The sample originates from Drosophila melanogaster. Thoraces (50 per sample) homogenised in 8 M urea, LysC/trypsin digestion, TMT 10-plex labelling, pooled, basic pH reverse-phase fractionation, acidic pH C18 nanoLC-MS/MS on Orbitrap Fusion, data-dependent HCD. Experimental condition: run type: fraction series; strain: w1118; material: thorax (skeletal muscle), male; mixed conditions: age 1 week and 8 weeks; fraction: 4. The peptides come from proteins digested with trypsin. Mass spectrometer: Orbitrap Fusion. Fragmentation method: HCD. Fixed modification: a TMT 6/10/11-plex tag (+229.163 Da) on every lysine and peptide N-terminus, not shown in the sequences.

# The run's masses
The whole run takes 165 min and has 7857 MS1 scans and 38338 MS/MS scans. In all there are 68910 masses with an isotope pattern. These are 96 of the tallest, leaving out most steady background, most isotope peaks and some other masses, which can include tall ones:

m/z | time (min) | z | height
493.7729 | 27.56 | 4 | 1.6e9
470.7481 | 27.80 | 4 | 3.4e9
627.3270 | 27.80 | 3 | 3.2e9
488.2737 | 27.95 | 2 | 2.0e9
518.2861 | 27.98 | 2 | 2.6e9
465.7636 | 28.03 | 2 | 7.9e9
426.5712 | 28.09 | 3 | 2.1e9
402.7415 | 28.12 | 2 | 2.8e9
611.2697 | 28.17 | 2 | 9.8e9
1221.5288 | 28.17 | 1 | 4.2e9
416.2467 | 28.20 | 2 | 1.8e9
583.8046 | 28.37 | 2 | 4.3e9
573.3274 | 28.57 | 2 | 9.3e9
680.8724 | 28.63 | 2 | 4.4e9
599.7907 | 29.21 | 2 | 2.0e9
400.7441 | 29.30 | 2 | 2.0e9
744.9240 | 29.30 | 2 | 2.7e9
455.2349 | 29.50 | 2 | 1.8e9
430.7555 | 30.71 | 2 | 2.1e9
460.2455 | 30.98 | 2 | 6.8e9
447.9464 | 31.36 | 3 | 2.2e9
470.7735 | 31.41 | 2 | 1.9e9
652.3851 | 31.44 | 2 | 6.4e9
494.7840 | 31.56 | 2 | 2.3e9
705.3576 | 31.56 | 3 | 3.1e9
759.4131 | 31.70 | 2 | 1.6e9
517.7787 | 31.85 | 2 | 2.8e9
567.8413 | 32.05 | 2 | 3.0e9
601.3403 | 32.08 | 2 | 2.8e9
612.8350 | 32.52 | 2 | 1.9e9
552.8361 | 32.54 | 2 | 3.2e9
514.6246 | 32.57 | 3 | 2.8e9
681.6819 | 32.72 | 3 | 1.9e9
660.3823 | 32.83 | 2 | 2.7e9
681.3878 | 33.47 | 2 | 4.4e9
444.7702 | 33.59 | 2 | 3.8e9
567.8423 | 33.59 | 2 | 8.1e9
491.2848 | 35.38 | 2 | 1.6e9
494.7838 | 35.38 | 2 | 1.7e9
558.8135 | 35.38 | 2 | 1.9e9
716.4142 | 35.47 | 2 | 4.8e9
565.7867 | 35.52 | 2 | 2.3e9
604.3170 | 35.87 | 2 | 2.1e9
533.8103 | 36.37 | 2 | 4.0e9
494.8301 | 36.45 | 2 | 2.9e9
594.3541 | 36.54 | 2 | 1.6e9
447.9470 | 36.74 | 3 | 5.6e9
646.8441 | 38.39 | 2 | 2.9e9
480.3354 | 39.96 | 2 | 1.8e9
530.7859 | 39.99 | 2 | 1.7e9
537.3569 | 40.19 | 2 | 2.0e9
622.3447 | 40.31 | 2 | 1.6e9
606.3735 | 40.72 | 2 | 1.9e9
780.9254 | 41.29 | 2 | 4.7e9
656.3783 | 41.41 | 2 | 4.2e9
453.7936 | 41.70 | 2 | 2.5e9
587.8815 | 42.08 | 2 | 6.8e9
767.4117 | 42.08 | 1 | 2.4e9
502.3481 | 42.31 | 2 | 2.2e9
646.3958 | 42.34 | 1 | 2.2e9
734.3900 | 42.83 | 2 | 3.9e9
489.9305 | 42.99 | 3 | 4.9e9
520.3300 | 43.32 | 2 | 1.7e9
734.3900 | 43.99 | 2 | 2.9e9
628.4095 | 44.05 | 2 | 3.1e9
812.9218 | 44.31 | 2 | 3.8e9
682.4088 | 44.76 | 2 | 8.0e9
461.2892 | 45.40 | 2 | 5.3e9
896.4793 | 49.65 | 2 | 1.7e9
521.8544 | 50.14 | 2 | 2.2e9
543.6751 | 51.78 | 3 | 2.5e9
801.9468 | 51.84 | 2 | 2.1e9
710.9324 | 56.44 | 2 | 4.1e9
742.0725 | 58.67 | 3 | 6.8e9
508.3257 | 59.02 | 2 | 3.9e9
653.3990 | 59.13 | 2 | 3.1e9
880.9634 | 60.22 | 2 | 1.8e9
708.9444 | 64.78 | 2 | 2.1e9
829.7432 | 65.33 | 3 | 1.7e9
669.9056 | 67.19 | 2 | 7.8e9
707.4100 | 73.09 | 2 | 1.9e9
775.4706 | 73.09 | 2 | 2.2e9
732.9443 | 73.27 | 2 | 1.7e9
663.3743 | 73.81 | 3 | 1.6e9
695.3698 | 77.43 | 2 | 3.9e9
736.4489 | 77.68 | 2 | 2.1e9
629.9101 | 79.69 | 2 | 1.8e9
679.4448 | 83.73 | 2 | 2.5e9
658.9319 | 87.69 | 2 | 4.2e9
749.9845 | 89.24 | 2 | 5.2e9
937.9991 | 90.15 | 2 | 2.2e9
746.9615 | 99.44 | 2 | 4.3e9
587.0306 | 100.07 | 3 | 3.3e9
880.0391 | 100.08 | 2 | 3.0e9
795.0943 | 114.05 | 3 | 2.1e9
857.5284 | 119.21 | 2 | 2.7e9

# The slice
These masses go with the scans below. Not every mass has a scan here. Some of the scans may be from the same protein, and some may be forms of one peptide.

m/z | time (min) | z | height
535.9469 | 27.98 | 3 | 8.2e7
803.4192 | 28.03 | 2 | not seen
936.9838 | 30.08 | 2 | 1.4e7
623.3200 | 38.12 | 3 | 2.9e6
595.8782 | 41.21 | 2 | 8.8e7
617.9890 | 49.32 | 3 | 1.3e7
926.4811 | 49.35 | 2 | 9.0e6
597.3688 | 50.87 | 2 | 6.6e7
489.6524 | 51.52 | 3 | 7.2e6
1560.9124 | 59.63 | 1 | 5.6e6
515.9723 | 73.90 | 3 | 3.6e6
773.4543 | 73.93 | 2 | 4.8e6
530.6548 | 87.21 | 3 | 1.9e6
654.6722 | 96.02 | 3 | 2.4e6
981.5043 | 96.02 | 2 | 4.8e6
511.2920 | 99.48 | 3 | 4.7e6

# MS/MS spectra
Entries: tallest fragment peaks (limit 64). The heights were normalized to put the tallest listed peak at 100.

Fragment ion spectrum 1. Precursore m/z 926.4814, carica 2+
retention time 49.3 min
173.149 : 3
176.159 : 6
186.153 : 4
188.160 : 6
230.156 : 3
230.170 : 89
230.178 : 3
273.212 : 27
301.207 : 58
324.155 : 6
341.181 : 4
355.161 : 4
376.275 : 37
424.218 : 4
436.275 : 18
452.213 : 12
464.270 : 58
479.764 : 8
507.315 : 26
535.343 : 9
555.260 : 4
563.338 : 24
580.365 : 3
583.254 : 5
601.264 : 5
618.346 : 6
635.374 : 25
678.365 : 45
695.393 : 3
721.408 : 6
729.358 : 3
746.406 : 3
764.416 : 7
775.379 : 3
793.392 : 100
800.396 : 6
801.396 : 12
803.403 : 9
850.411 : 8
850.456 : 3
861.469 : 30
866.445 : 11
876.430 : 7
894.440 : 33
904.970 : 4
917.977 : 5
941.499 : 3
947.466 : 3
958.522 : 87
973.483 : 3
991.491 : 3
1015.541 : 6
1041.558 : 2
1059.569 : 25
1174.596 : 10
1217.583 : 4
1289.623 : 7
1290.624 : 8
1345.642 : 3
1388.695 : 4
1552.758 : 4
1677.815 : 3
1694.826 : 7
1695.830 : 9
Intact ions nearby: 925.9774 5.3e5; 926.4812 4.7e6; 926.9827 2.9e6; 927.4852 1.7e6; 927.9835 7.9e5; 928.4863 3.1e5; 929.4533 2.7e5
Ion assignments: 793.392 b5, 230.170 cleaved tag, 958.522 y6, 464.270 b2, 301.207 b1, 678.365 b4, 376.275 y1, 894.440 b6, 861.469 y5, 273.212 a1, 507.315 y2, 635.374 y3, 1059.569 y7, 563.338 b3, 436.275 a2, 452.213 int PPEQ, 866.445 a6, 1174.596 y8, 535.343 a3, 1290.624 y9 isotope, 479.764 y6^2+, 1289.623 y9, 876.430 b6-H2O, 764.416 y4, 618.346 y3-NH3, 324.155 int PPE, 583.254 int PPEQM, 355.161 int PEQ, 1217.583 b9, 1388.695 y10, 1345.642 b10, 991.491 b7, 746.406 y4-H2O, 941.499 y6-NH3, 973.483 b7-H2O, 775.379 b5-H2O, 1041.558 y7-H2O
Putative peptide: AYVDDTPPEQMK
Conf.: 0.99

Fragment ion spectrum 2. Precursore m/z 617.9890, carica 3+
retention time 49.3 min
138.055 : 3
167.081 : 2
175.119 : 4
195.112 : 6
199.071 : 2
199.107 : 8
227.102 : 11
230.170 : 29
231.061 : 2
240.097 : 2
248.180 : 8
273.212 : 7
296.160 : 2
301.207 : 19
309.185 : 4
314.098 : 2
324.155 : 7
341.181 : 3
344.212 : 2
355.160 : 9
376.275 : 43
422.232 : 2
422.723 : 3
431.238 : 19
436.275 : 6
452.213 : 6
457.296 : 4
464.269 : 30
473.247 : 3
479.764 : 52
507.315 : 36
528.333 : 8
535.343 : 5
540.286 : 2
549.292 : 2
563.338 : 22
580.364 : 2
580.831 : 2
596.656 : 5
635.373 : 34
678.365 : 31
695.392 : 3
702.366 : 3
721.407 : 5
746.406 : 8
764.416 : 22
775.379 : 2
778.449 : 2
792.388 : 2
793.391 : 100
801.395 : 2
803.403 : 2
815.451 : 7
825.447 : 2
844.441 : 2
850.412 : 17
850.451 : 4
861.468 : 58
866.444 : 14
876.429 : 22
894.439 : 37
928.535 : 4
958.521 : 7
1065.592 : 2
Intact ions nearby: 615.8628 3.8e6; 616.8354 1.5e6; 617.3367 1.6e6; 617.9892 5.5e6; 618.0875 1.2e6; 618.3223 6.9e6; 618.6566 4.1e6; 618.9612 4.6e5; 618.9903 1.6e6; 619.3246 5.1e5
The same neutral mass as scan 1, at another charge and at about the same time. Shared peaks include that scan's b6, y1, y2, y3, y4, y5, y6 and y6^2+.
Ion assignments: 793.391 b5, 861.468 y5, 479.764 y6^2+, 376.275 y1, 894.439 b6, 507.315 y2, 635.373 y3, 678.365 b4, 464.269 b2, 230.170 cleaved tag, 764.416 y4, 563.338 b3, 876.429 b6-H2O, 301.207 b1, 431.238 y5^2+, 866.444 a6, 227.102 int PE, 355.160 int PEQ, 746.406 y4-H2O, 199.107 int TP, 958.521 y6, 273.212 a1, 324.155 int PPE, 436.275 a2, 452.213 int PPEQ, 195.112 int PP, 535.343 a3, 422.723 y5-NH3^2+, 775.379 b5-H2O, 844.441 y5-NH3, 296.160 int TPP, 231.061 int DD, 422.232 y5-H2O^2+
Putative peptide: AYVDDTPPEQMK
Conf.: 0.99

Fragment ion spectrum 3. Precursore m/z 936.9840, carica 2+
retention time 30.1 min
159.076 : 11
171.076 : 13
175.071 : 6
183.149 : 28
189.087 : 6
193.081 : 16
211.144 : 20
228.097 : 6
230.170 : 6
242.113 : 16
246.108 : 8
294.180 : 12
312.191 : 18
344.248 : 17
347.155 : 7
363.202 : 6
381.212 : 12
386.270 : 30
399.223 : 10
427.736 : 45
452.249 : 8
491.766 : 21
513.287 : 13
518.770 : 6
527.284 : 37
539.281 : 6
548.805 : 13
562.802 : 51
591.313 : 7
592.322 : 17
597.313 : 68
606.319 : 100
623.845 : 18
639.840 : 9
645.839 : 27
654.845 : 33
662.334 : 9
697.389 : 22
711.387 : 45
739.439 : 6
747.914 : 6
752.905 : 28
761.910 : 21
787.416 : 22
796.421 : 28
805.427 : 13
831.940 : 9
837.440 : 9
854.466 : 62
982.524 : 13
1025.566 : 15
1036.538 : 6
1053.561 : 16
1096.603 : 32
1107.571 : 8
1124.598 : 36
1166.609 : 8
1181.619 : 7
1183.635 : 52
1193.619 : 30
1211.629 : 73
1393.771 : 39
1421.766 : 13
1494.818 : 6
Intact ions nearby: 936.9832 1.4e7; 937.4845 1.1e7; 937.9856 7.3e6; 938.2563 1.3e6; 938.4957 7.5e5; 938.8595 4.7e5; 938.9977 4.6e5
Ion assignments: 606.319 b9^2+, 1211.629 b9, 597.313 b9-H2O^2+, 854.466 b5, 1183.635 a9, 562.802 b8^2+, 711.387 b11^2+, 1393.771 a11, 1124.598 b8, 654.845 b10^2+, 1096.603 a8, 1193.619 b9-H2O, 386.270 b1, 752.905 b12-H2O^2+, 796.421 b13-H2O^2+, 183.149 int PI-CO, 645.839 b10-H2O^2+, 761.910 b12^2+, 211.144 int PI, 312.191 int PIT, 1053.561 b7, 193.081 y2, 1025.566 a7, 171.076 int TS-H2O, 805.427 b13^2+, 982.524 b6, 1421.766 b11, 294.180 int PIT-H2O, 159.076 int AS, 399.223 int SPIT, 837.440 b5-NH3, 831.940 b14-H2O^2+, 662.334 y7, 246.108 y3-H2O, 1107.571 b8-NH3, 347.155 int TSAS, 739.439 b4, 1036.538 b7-NH3, 175.071 y2-H2O, 230.170 cleaved tag, 189.087 int TS
Putative peptide: RPQQDQAASPITSASS
Conf.: 0.99

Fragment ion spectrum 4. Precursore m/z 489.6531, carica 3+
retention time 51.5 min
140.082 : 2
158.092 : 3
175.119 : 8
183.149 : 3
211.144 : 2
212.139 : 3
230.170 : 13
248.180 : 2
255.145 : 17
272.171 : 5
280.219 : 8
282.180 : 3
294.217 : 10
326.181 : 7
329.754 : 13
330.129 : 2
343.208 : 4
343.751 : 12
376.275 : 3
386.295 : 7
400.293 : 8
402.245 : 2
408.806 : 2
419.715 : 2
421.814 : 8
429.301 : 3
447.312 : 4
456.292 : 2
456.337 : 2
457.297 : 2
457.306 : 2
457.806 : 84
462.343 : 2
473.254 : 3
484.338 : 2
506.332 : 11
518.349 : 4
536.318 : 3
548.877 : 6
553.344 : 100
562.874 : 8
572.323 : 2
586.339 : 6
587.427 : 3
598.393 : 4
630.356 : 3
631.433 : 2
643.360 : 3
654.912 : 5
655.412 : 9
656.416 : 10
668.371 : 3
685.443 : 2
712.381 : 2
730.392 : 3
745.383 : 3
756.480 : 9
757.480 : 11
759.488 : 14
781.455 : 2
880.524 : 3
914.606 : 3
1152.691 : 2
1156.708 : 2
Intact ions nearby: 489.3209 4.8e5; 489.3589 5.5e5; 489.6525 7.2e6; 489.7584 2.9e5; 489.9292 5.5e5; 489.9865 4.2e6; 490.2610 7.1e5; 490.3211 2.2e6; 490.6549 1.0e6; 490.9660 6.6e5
Ion assignments: 553.344 y5, 457.806 b4^2+, 255.145 y2-NH3, 230.170 cleaved tag, 343.751 b2^2+, 506.332 b5^2+, 294.217 b1^2+, 400.293 b3^2+, 562.874 b6^2+, 175.119 y1, 326.181 y3-NH3, 272.171 y2, 598.393 b7^2+, 343.208 y3, 183.149 int PI-CO, 914.606 b4, 668.371 y6, 880.524 y8, 536.318 y5-NH3, 587.427 b1, 282.180 int PIA, 158.092 y1-NH3, 211.144 int PI, 456.292 y4, 781.455 y7
Putative peptide: KVIDPIAPR
Conf.: 0.99

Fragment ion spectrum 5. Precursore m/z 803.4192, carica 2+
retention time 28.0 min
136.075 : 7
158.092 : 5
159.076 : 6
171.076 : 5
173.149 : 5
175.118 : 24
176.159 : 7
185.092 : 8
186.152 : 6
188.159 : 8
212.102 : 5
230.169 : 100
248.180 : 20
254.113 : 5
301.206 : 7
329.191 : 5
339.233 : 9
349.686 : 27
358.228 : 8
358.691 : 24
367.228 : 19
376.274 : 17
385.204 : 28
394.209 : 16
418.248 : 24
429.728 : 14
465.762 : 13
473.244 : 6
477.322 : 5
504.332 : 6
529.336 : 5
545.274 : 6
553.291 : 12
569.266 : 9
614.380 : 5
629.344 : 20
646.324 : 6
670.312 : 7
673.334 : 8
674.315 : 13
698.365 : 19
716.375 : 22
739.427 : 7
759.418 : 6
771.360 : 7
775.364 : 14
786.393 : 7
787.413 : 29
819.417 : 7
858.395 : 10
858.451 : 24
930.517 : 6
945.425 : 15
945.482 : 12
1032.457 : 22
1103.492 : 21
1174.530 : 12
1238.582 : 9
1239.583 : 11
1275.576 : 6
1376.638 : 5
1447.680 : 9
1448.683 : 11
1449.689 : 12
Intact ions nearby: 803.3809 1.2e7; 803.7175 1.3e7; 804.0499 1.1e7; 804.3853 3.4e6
Ion assignments: 230.169 cleaved tag, 376.274 y1, 673.334 b4, 301.206 b1, 614.380 y3, 477.322 y2
Putative peptide: AQEDMTSHTK
Conf.: 0.90

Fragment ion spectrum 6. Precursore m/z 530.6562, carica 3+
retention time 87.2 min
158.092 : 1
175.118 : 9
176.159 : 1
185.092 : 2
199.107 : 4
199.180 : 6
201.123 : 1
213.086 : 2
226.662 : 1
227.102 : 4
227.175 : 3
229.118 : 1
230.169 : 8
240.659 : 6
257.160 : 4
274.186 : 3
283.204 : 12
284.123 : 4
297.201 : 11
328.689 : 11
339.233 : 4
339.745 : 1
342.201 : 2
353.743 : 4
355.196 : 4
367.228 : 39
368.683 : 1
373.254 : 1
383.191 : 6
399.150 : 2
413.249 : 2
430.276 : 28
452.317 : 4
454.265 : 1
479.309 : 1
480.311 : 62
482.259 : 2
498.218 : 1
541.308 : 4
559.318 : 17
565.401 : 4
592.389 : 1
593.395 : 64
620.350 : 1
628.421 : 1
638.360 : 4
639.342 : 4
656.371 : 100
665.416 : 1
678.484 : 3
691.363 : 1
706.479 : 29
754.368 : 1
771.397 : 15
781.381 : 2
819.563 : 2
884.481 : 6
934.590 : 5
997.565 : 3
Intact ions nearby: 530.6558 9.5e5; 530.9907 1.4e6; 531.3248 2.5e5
Ion assignments: 656.371 y6, 593.395 b3, 480.311 b2, 367.228 b1, 706.479 b4, 430.276 y4, 559.318 y5, 771.397 y7, 328.689 y6^2+, 297.201 b3^2+, 175.118 y1, 230.169 cleaved tag, 199.180 int LL-CO, 884.481 y8, 240.659 b2^2+, 383.191 int PEGV, 934.590 b6, 227.102 int PE, 199.107 int PE-CO, 339.233 a1, 452.317 a2, 565.401 a3, 284.123 int PEG, 639.342 y6-NH3, 541.308 y5-H2O, 257.160 y2-NH3, 638.360 y6-H2O, 353.743 b4^2+, 678.484 a4, 997.565 y9, 227.175 int LL, 274.186 y2, 819.563 b5, 342.201 int LID, 185.092 int DP-CO, 482.259 int PEGVV, 399.150 int DPEG, 413.249 y4-NH3, 213.086 int DP, 373.254 y3, 229.118 int ID, 201.123 int ID-CO, 754.368 y7-NH3, 158.092 y1-NH3
Putative peptide: HLLLIDPEGVVR
Conf.: 0.99

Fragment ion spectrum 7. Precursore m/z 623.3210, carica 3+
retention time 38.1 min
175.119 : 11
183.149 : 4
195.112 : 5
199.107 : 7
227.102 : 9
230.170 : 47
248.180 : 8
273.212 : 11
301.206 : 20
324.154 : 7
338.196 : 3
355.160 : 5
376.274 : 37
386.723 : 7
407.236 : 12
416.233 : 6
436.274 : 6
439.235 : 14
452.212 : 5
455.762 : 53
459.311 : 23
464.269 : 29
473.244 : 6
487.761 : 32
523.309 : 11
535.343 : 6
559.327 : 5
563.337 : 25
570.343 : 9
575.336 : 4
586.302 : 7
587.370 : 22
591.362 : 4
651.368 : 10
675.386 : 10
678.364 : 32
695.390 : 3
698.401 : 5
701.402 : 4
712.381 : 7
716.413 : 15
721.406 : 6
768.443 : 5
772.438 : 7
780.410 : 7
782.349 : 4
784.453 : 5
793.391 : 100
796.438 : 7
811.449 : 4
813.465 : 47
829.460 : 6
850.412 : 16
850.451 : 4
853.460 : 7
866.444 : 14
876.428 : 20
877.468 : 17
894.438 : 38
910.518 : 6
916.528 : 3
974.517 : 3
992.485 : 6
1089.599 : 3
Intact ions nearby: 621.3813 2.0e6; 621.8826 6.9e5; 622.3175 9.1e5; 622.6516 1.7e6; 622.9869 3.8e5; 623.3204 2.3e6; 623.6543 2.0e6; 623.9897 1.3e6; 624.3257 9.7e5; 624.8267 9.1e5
Relative to scan 1, this peptide measures about 15.99 Da heavier. The peaks in common include scan 1's b1, b2, b3, b4, b5, b6 and y1. Shifted by that mass: scan 1's y2 to 523.309, y3 to 651.368, y4 to 780.410, y5 to 877.468, y6 to 974.517.
Ion assignments: 793.391 b5, 455.762 y6-CH4SO^2+, 230.170 cleaved tag, 813.465 y5-CH4SO, 894.438 b6, 376.274 y1, 487.761 y6^2+, 678.364 b4, 464.269 b2, 563.337 b3, 459.311 y2-CH4SO, 587.370 y3-CH4SO, 876.428 b6-H2O, 301.206 b1, 877.468 y5, 716.413 y4-CH4SO, 439.235 y5^2+, 866.444 a6, 407.236 y5-CH4SO^2+, 523.309 y2, 273.212 a1, 651.368 y3, 227.102 int PE, 780.410 y4, 324.154 int PPE, 199.107 int TP, 436.274 a2, 910.518 y6-CH4SO, 535.343 a3, 195.112 int PP, 355.160 int PEQ, 452.212 int PPEQ, 974.517 y6
Putative peptide: AYVDDTPPEQM[+15.9949]K
Conf.: 0.99

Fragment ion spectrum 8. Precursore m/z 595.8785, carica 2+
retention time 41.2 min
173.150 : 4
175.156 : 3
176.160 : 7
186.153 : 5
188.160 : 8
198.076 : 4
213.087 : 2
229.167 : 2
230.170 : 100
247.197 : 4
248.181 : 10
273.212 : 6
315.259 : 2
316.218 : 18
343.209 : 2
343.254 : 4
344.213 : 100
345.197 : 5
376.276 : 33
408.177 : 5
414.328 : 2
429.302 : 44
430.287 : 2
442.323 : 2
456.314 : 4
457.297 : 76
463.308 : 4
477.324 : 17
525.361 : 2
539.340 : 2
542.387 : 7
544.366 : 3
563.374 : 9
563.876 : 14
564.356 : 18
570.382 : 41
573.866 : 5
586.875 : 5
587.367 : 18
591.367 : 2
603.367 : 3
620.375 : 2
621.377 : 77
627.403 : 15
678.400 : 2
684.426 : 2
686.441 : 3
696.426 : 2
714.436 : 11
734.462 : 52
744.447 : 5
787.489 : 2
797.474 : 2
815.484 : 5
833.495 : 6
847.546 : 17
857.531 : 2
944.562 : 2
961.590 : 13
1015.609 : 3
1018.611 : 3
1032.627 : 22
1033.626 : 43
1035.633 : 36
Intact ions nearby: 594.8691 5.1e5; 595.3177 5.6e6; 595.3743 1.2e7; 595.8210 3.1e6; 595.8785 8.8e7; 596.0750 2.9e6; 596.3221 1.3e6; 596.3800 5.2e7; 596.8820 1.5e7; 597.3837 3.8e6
Ion assignments: 344.213 b1, 230.170 cleaved tag, 621.377 y4, 457.297 b2, 734.462 y5, 429.302 a2, 570.382 b3, 376.276 y1, 316.218 a1, 587.367 precursor-NH3^2+, 564.356 y3, 847.546 y6, 477.324 y2, 627.403 b4, 714.436 b5, 542.387 a3, 586.875 precursor-H2O^2+, 815.484 b6, 686.441 a5, 603.367 y4-H2O, 787.489 a6, 797.474 b6-H2O, 696.426 b5-H2O
Putative peptide: NIIGSTK
Conf.: 0.99

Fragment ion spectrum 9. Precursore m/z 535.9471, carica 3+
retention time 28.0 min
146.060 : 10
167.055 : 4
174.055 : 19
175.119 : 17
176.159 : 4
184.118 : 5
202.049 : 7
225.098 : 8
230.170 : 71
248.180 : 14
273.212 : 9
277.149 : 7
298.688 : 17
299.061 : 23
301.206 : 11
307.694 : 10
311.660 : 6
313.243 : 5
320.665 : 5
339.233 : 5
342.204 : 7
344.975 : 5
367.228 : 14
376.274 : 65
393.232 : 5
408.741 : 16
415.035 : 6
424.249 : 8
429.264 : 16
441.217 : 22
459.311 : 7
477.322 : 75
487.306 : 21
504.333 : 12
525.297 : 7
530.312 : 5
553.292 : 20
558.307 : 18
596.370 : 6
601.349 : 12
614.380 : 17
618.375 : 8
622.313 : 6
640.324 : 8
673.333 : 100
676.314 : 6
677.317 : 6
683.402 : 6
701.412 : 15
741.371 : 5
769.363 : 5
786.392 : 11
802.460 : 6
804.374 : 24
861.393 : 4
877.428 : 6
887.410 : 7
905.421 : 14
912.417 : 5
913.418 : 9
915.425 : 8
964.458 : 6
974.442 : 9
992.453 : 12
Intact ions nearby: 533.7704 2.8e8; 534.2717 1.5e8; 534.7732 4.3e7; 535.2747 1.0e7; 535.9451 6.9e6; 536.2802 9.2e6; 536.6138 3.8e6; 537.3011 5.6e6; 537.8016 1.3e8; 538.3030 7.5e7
The same neutral mass as scan 5, at another charge and at about the same time. Shared peaks include that scan's b1, b4, y1, y2 and y3.
Ion assignments: 673.333 b4, 477.322 y2, 230.170 cleaved tag, 376.274 y1, 804.374 b5, 558.307 b3, 298.688 y3-H2O^2+, 614.380 y3, 429.264 b2, 701.412 y4, 905.421 b6, 992.453 b7, 301.206 b1, 307.694 y3^2+, 974.442 b7-H2O, 273.212 a1, 225.098 int SH, 887.410 b6-H2O, 342.204 y4-H2O^2+, 459.311 y2-H2O, 877.428 a6, 964.458 a7, 596.370 y3-H2O, 683.402 y4-H2O, 802.460 y5, 530.312 a3
Putative peptide: AQEDMTSHTK
Conf.: 0.99

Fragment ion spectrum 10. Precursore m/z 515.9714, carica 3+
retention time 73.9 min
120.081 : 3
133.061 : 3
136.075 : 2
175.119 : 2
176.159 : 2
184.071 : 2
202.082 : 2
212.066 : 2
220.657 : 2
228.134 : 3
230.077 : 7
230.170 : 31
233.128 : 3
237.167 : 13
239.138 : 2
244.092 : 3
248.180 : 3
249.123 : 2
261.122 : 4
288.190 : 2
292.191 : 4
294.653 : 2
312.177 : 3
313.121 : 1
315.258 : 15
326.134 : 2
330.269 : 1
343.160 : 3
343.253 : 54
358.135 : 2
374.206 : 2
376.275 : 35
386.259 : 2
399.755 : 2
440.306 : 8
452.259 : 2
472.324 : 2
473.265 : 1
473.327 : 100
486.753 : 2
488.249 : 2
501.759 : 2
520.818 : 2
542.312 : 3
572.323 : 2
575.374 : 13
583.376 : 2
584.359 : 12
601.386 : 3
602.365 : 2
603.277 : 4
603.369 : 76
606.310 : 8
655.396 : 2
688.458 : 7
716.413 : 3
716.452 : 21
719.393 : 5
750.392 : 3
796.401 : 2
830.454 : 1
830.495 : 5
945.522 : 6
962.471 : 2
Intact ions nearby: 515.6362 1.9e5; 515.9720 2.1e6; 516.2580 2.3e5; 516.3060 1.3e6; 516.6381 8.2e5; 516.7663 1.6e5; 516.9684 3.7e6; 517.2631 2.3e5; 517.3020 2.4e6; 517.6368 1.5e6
Ion assignments: 473.327 y2, 603.369 b3, 343.253 b1, 376.275 y1, 230.170 cleaved tag, 716.452 b4, 315.258 a1, 575.374 a3, 237.167 y2^2+, 584.359 y3-NH3, 440.306 b2, 230.077 int ND, 688.458 a4, 945.522 b6, 830.495 b5, 261.122 int PY, 603.277 int PYLND, 233.128 int PY-CO, 343.160 int LND, 601.386 y3, 716.413 y4, 228.134 int LN, 244.092 int DQ, 202.082 int ND-CO, 583.376 y3-H2O, 374.206 int PYL, 358.135 int NDQ, 136.075 imm Y, 488.249 int PYLN, 830.454 y5
Putative peptide: IPYLNDQPK
Conf.: 0.99

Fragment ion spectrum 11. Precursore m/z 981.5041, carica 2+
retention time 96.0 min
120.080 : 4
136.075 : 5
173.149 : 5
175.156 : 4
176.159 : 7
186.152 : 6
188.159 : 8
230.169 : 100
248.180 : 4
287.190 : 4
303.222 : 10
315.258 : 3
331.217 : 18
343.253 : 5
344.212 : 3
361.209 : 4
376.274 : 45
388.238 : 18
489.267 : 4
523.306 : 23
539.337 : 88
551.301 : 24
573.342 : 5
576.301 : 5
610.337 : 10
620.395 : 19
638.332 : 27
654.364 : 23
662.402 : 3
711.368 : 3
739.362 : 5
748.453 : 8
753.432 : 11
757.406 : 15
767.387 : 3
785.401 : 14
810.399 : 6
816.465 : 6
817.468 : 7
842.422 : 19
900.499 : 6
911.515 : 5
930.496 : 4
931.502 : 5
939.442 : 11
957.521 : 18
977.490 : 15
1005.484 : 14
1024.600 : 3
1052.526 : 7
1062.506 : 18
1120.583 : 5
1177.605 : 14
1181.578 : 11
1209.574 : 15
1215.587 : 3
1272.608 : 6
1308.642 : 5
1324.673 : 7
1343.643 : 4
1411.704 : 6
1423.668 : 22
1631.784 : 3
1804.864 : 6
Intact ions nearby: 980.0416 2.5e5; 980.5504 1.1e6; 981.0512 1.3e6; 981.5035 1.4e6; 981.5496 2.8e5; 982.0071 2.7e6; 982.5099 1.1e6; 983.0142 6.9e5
Ion assignments: 230.169 cleaved tag, 539.337 y2, 376.274 y1, 638.332 b4, 551.301 b3, 654.364 y3, 523.306 a3, 1423.668 b11, 842.422 b6, 957.521 y6, 388.238 b2, 1062.506 b8, 331.217 b1, 977.490 a7, 1209.574 b9, 757.406 a5, 785.401 b5, 1005.484 b7, 1177.605 y8, 753.432 y4, 1181.578 a9, 610.337 a4, 303.222 a1, 1324.673 y9, 900.499 y5, 1411.704 y10, 1120.583 y7, 1308.642 b10, 136.075 imm Y, 120.080 imm F, 767.387 b5-H2O, 1631.784 y12
Putative peptide: TGYSFGYGFVDYK
Conf.: 0.99

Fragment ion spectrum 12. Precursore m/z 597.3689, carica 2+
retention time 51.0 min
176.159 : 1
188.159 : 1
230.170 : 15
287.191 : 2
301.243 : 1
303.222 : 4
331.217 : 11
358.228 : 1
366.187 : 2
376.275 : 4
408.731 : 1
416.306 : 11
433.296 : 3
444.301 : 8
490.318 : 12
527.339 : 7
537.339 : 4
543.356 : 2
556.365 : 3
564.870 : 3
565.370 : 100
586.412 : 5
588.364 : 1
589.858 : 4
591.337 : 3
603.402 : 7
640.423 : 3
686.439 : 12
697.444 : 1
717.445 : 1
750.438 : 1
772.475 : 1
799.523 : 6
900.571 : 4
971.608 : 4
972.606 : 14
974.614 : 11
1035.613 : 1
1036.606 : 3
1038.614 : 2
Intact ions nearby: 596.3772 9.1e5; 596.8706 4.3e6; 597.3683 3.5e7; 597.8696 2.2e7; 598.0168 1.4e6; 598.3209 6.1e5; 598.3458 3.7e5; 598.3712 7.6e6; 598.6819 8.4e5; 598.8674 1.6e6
Ion assignments: 565.370 precursor-CH4SO^2+, 230.170 cleaved tag, 490.318 y3, 686.439 y5-CH4SO, 331.217 b1, 416.306 a2, 444.301 b2, 603.402 y4, 527.339 b3-CH4SO, 799.523 y6-CH4SO, 303.222 a1, 376.275 y1, 640.423 b4-CH4SO, 433.296 y2, 591.337 b3, 750.438 y5, 697.444 b5-CH4SO, 588.364 precursor-H2O^2+
Putative peptide: TIM[+15.9949]IGGK
Conf.: 0.99

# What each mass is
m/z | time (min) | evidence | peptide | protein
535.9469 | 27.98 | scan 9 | AQEDMTSHTK | GluProRS
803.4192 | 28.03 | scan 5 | AQEDMTSHTK | GluProRS
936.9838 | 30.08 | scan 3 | RPQQDQAASPITSASS | Shc
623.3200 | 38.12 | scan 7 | AYVDDTPPEQM[+15.9949]K | GluProRS
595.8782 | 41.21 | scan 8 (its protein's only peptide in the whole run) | NIIGSTK | Snx1 (rests on one peptide)
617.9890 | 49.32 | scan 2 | AYVDDTPPEQMK | GluProRS
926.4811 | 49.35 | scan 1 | AYVDDTPPEQMK | GluProRS
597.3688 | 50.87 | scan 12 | TIM[+15.9949]IGGK | Glyp
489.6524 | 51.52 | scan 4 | KVIDPIAPR | GluProRS
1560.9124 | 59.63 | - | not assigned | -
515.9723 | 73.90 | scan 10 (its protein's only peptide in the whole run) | IPYLNDQPK | LD23647p (Q9VK59) (rests on one peptide)
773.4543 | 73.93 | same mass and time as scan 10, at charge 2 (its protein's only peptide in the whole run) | IPYLNDQPK | LD23647p (Q9VK59) (rests on one peptide)
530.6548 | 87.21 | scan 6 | HLLLIDPEGVVR | Shc
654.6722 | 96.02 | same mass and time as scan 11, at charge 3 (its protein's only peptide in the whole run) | TGYSFGYGFVDYK | ssx (rests on one peptide)
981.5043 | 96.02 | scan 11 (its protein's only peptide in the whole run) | TGYSFGYGFVDYK | ssx (rests on one peptide)
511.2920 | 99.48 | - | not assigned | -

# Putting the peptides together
- Scans 1, 2, 4, 5, 7 and 9: 3 peptides of Bifunctional glutamate/proline--tRNA ligase (GluProRS, P28668). These scans cover residues 295-306, 504-512 and 1616-1625 of its 1714 residues.
- Scans 3 and 6: 2 peptides of RH57813p (Shc, Q6NPB1). These scans cover residues 345-356 and 394-409 of its 409 residues.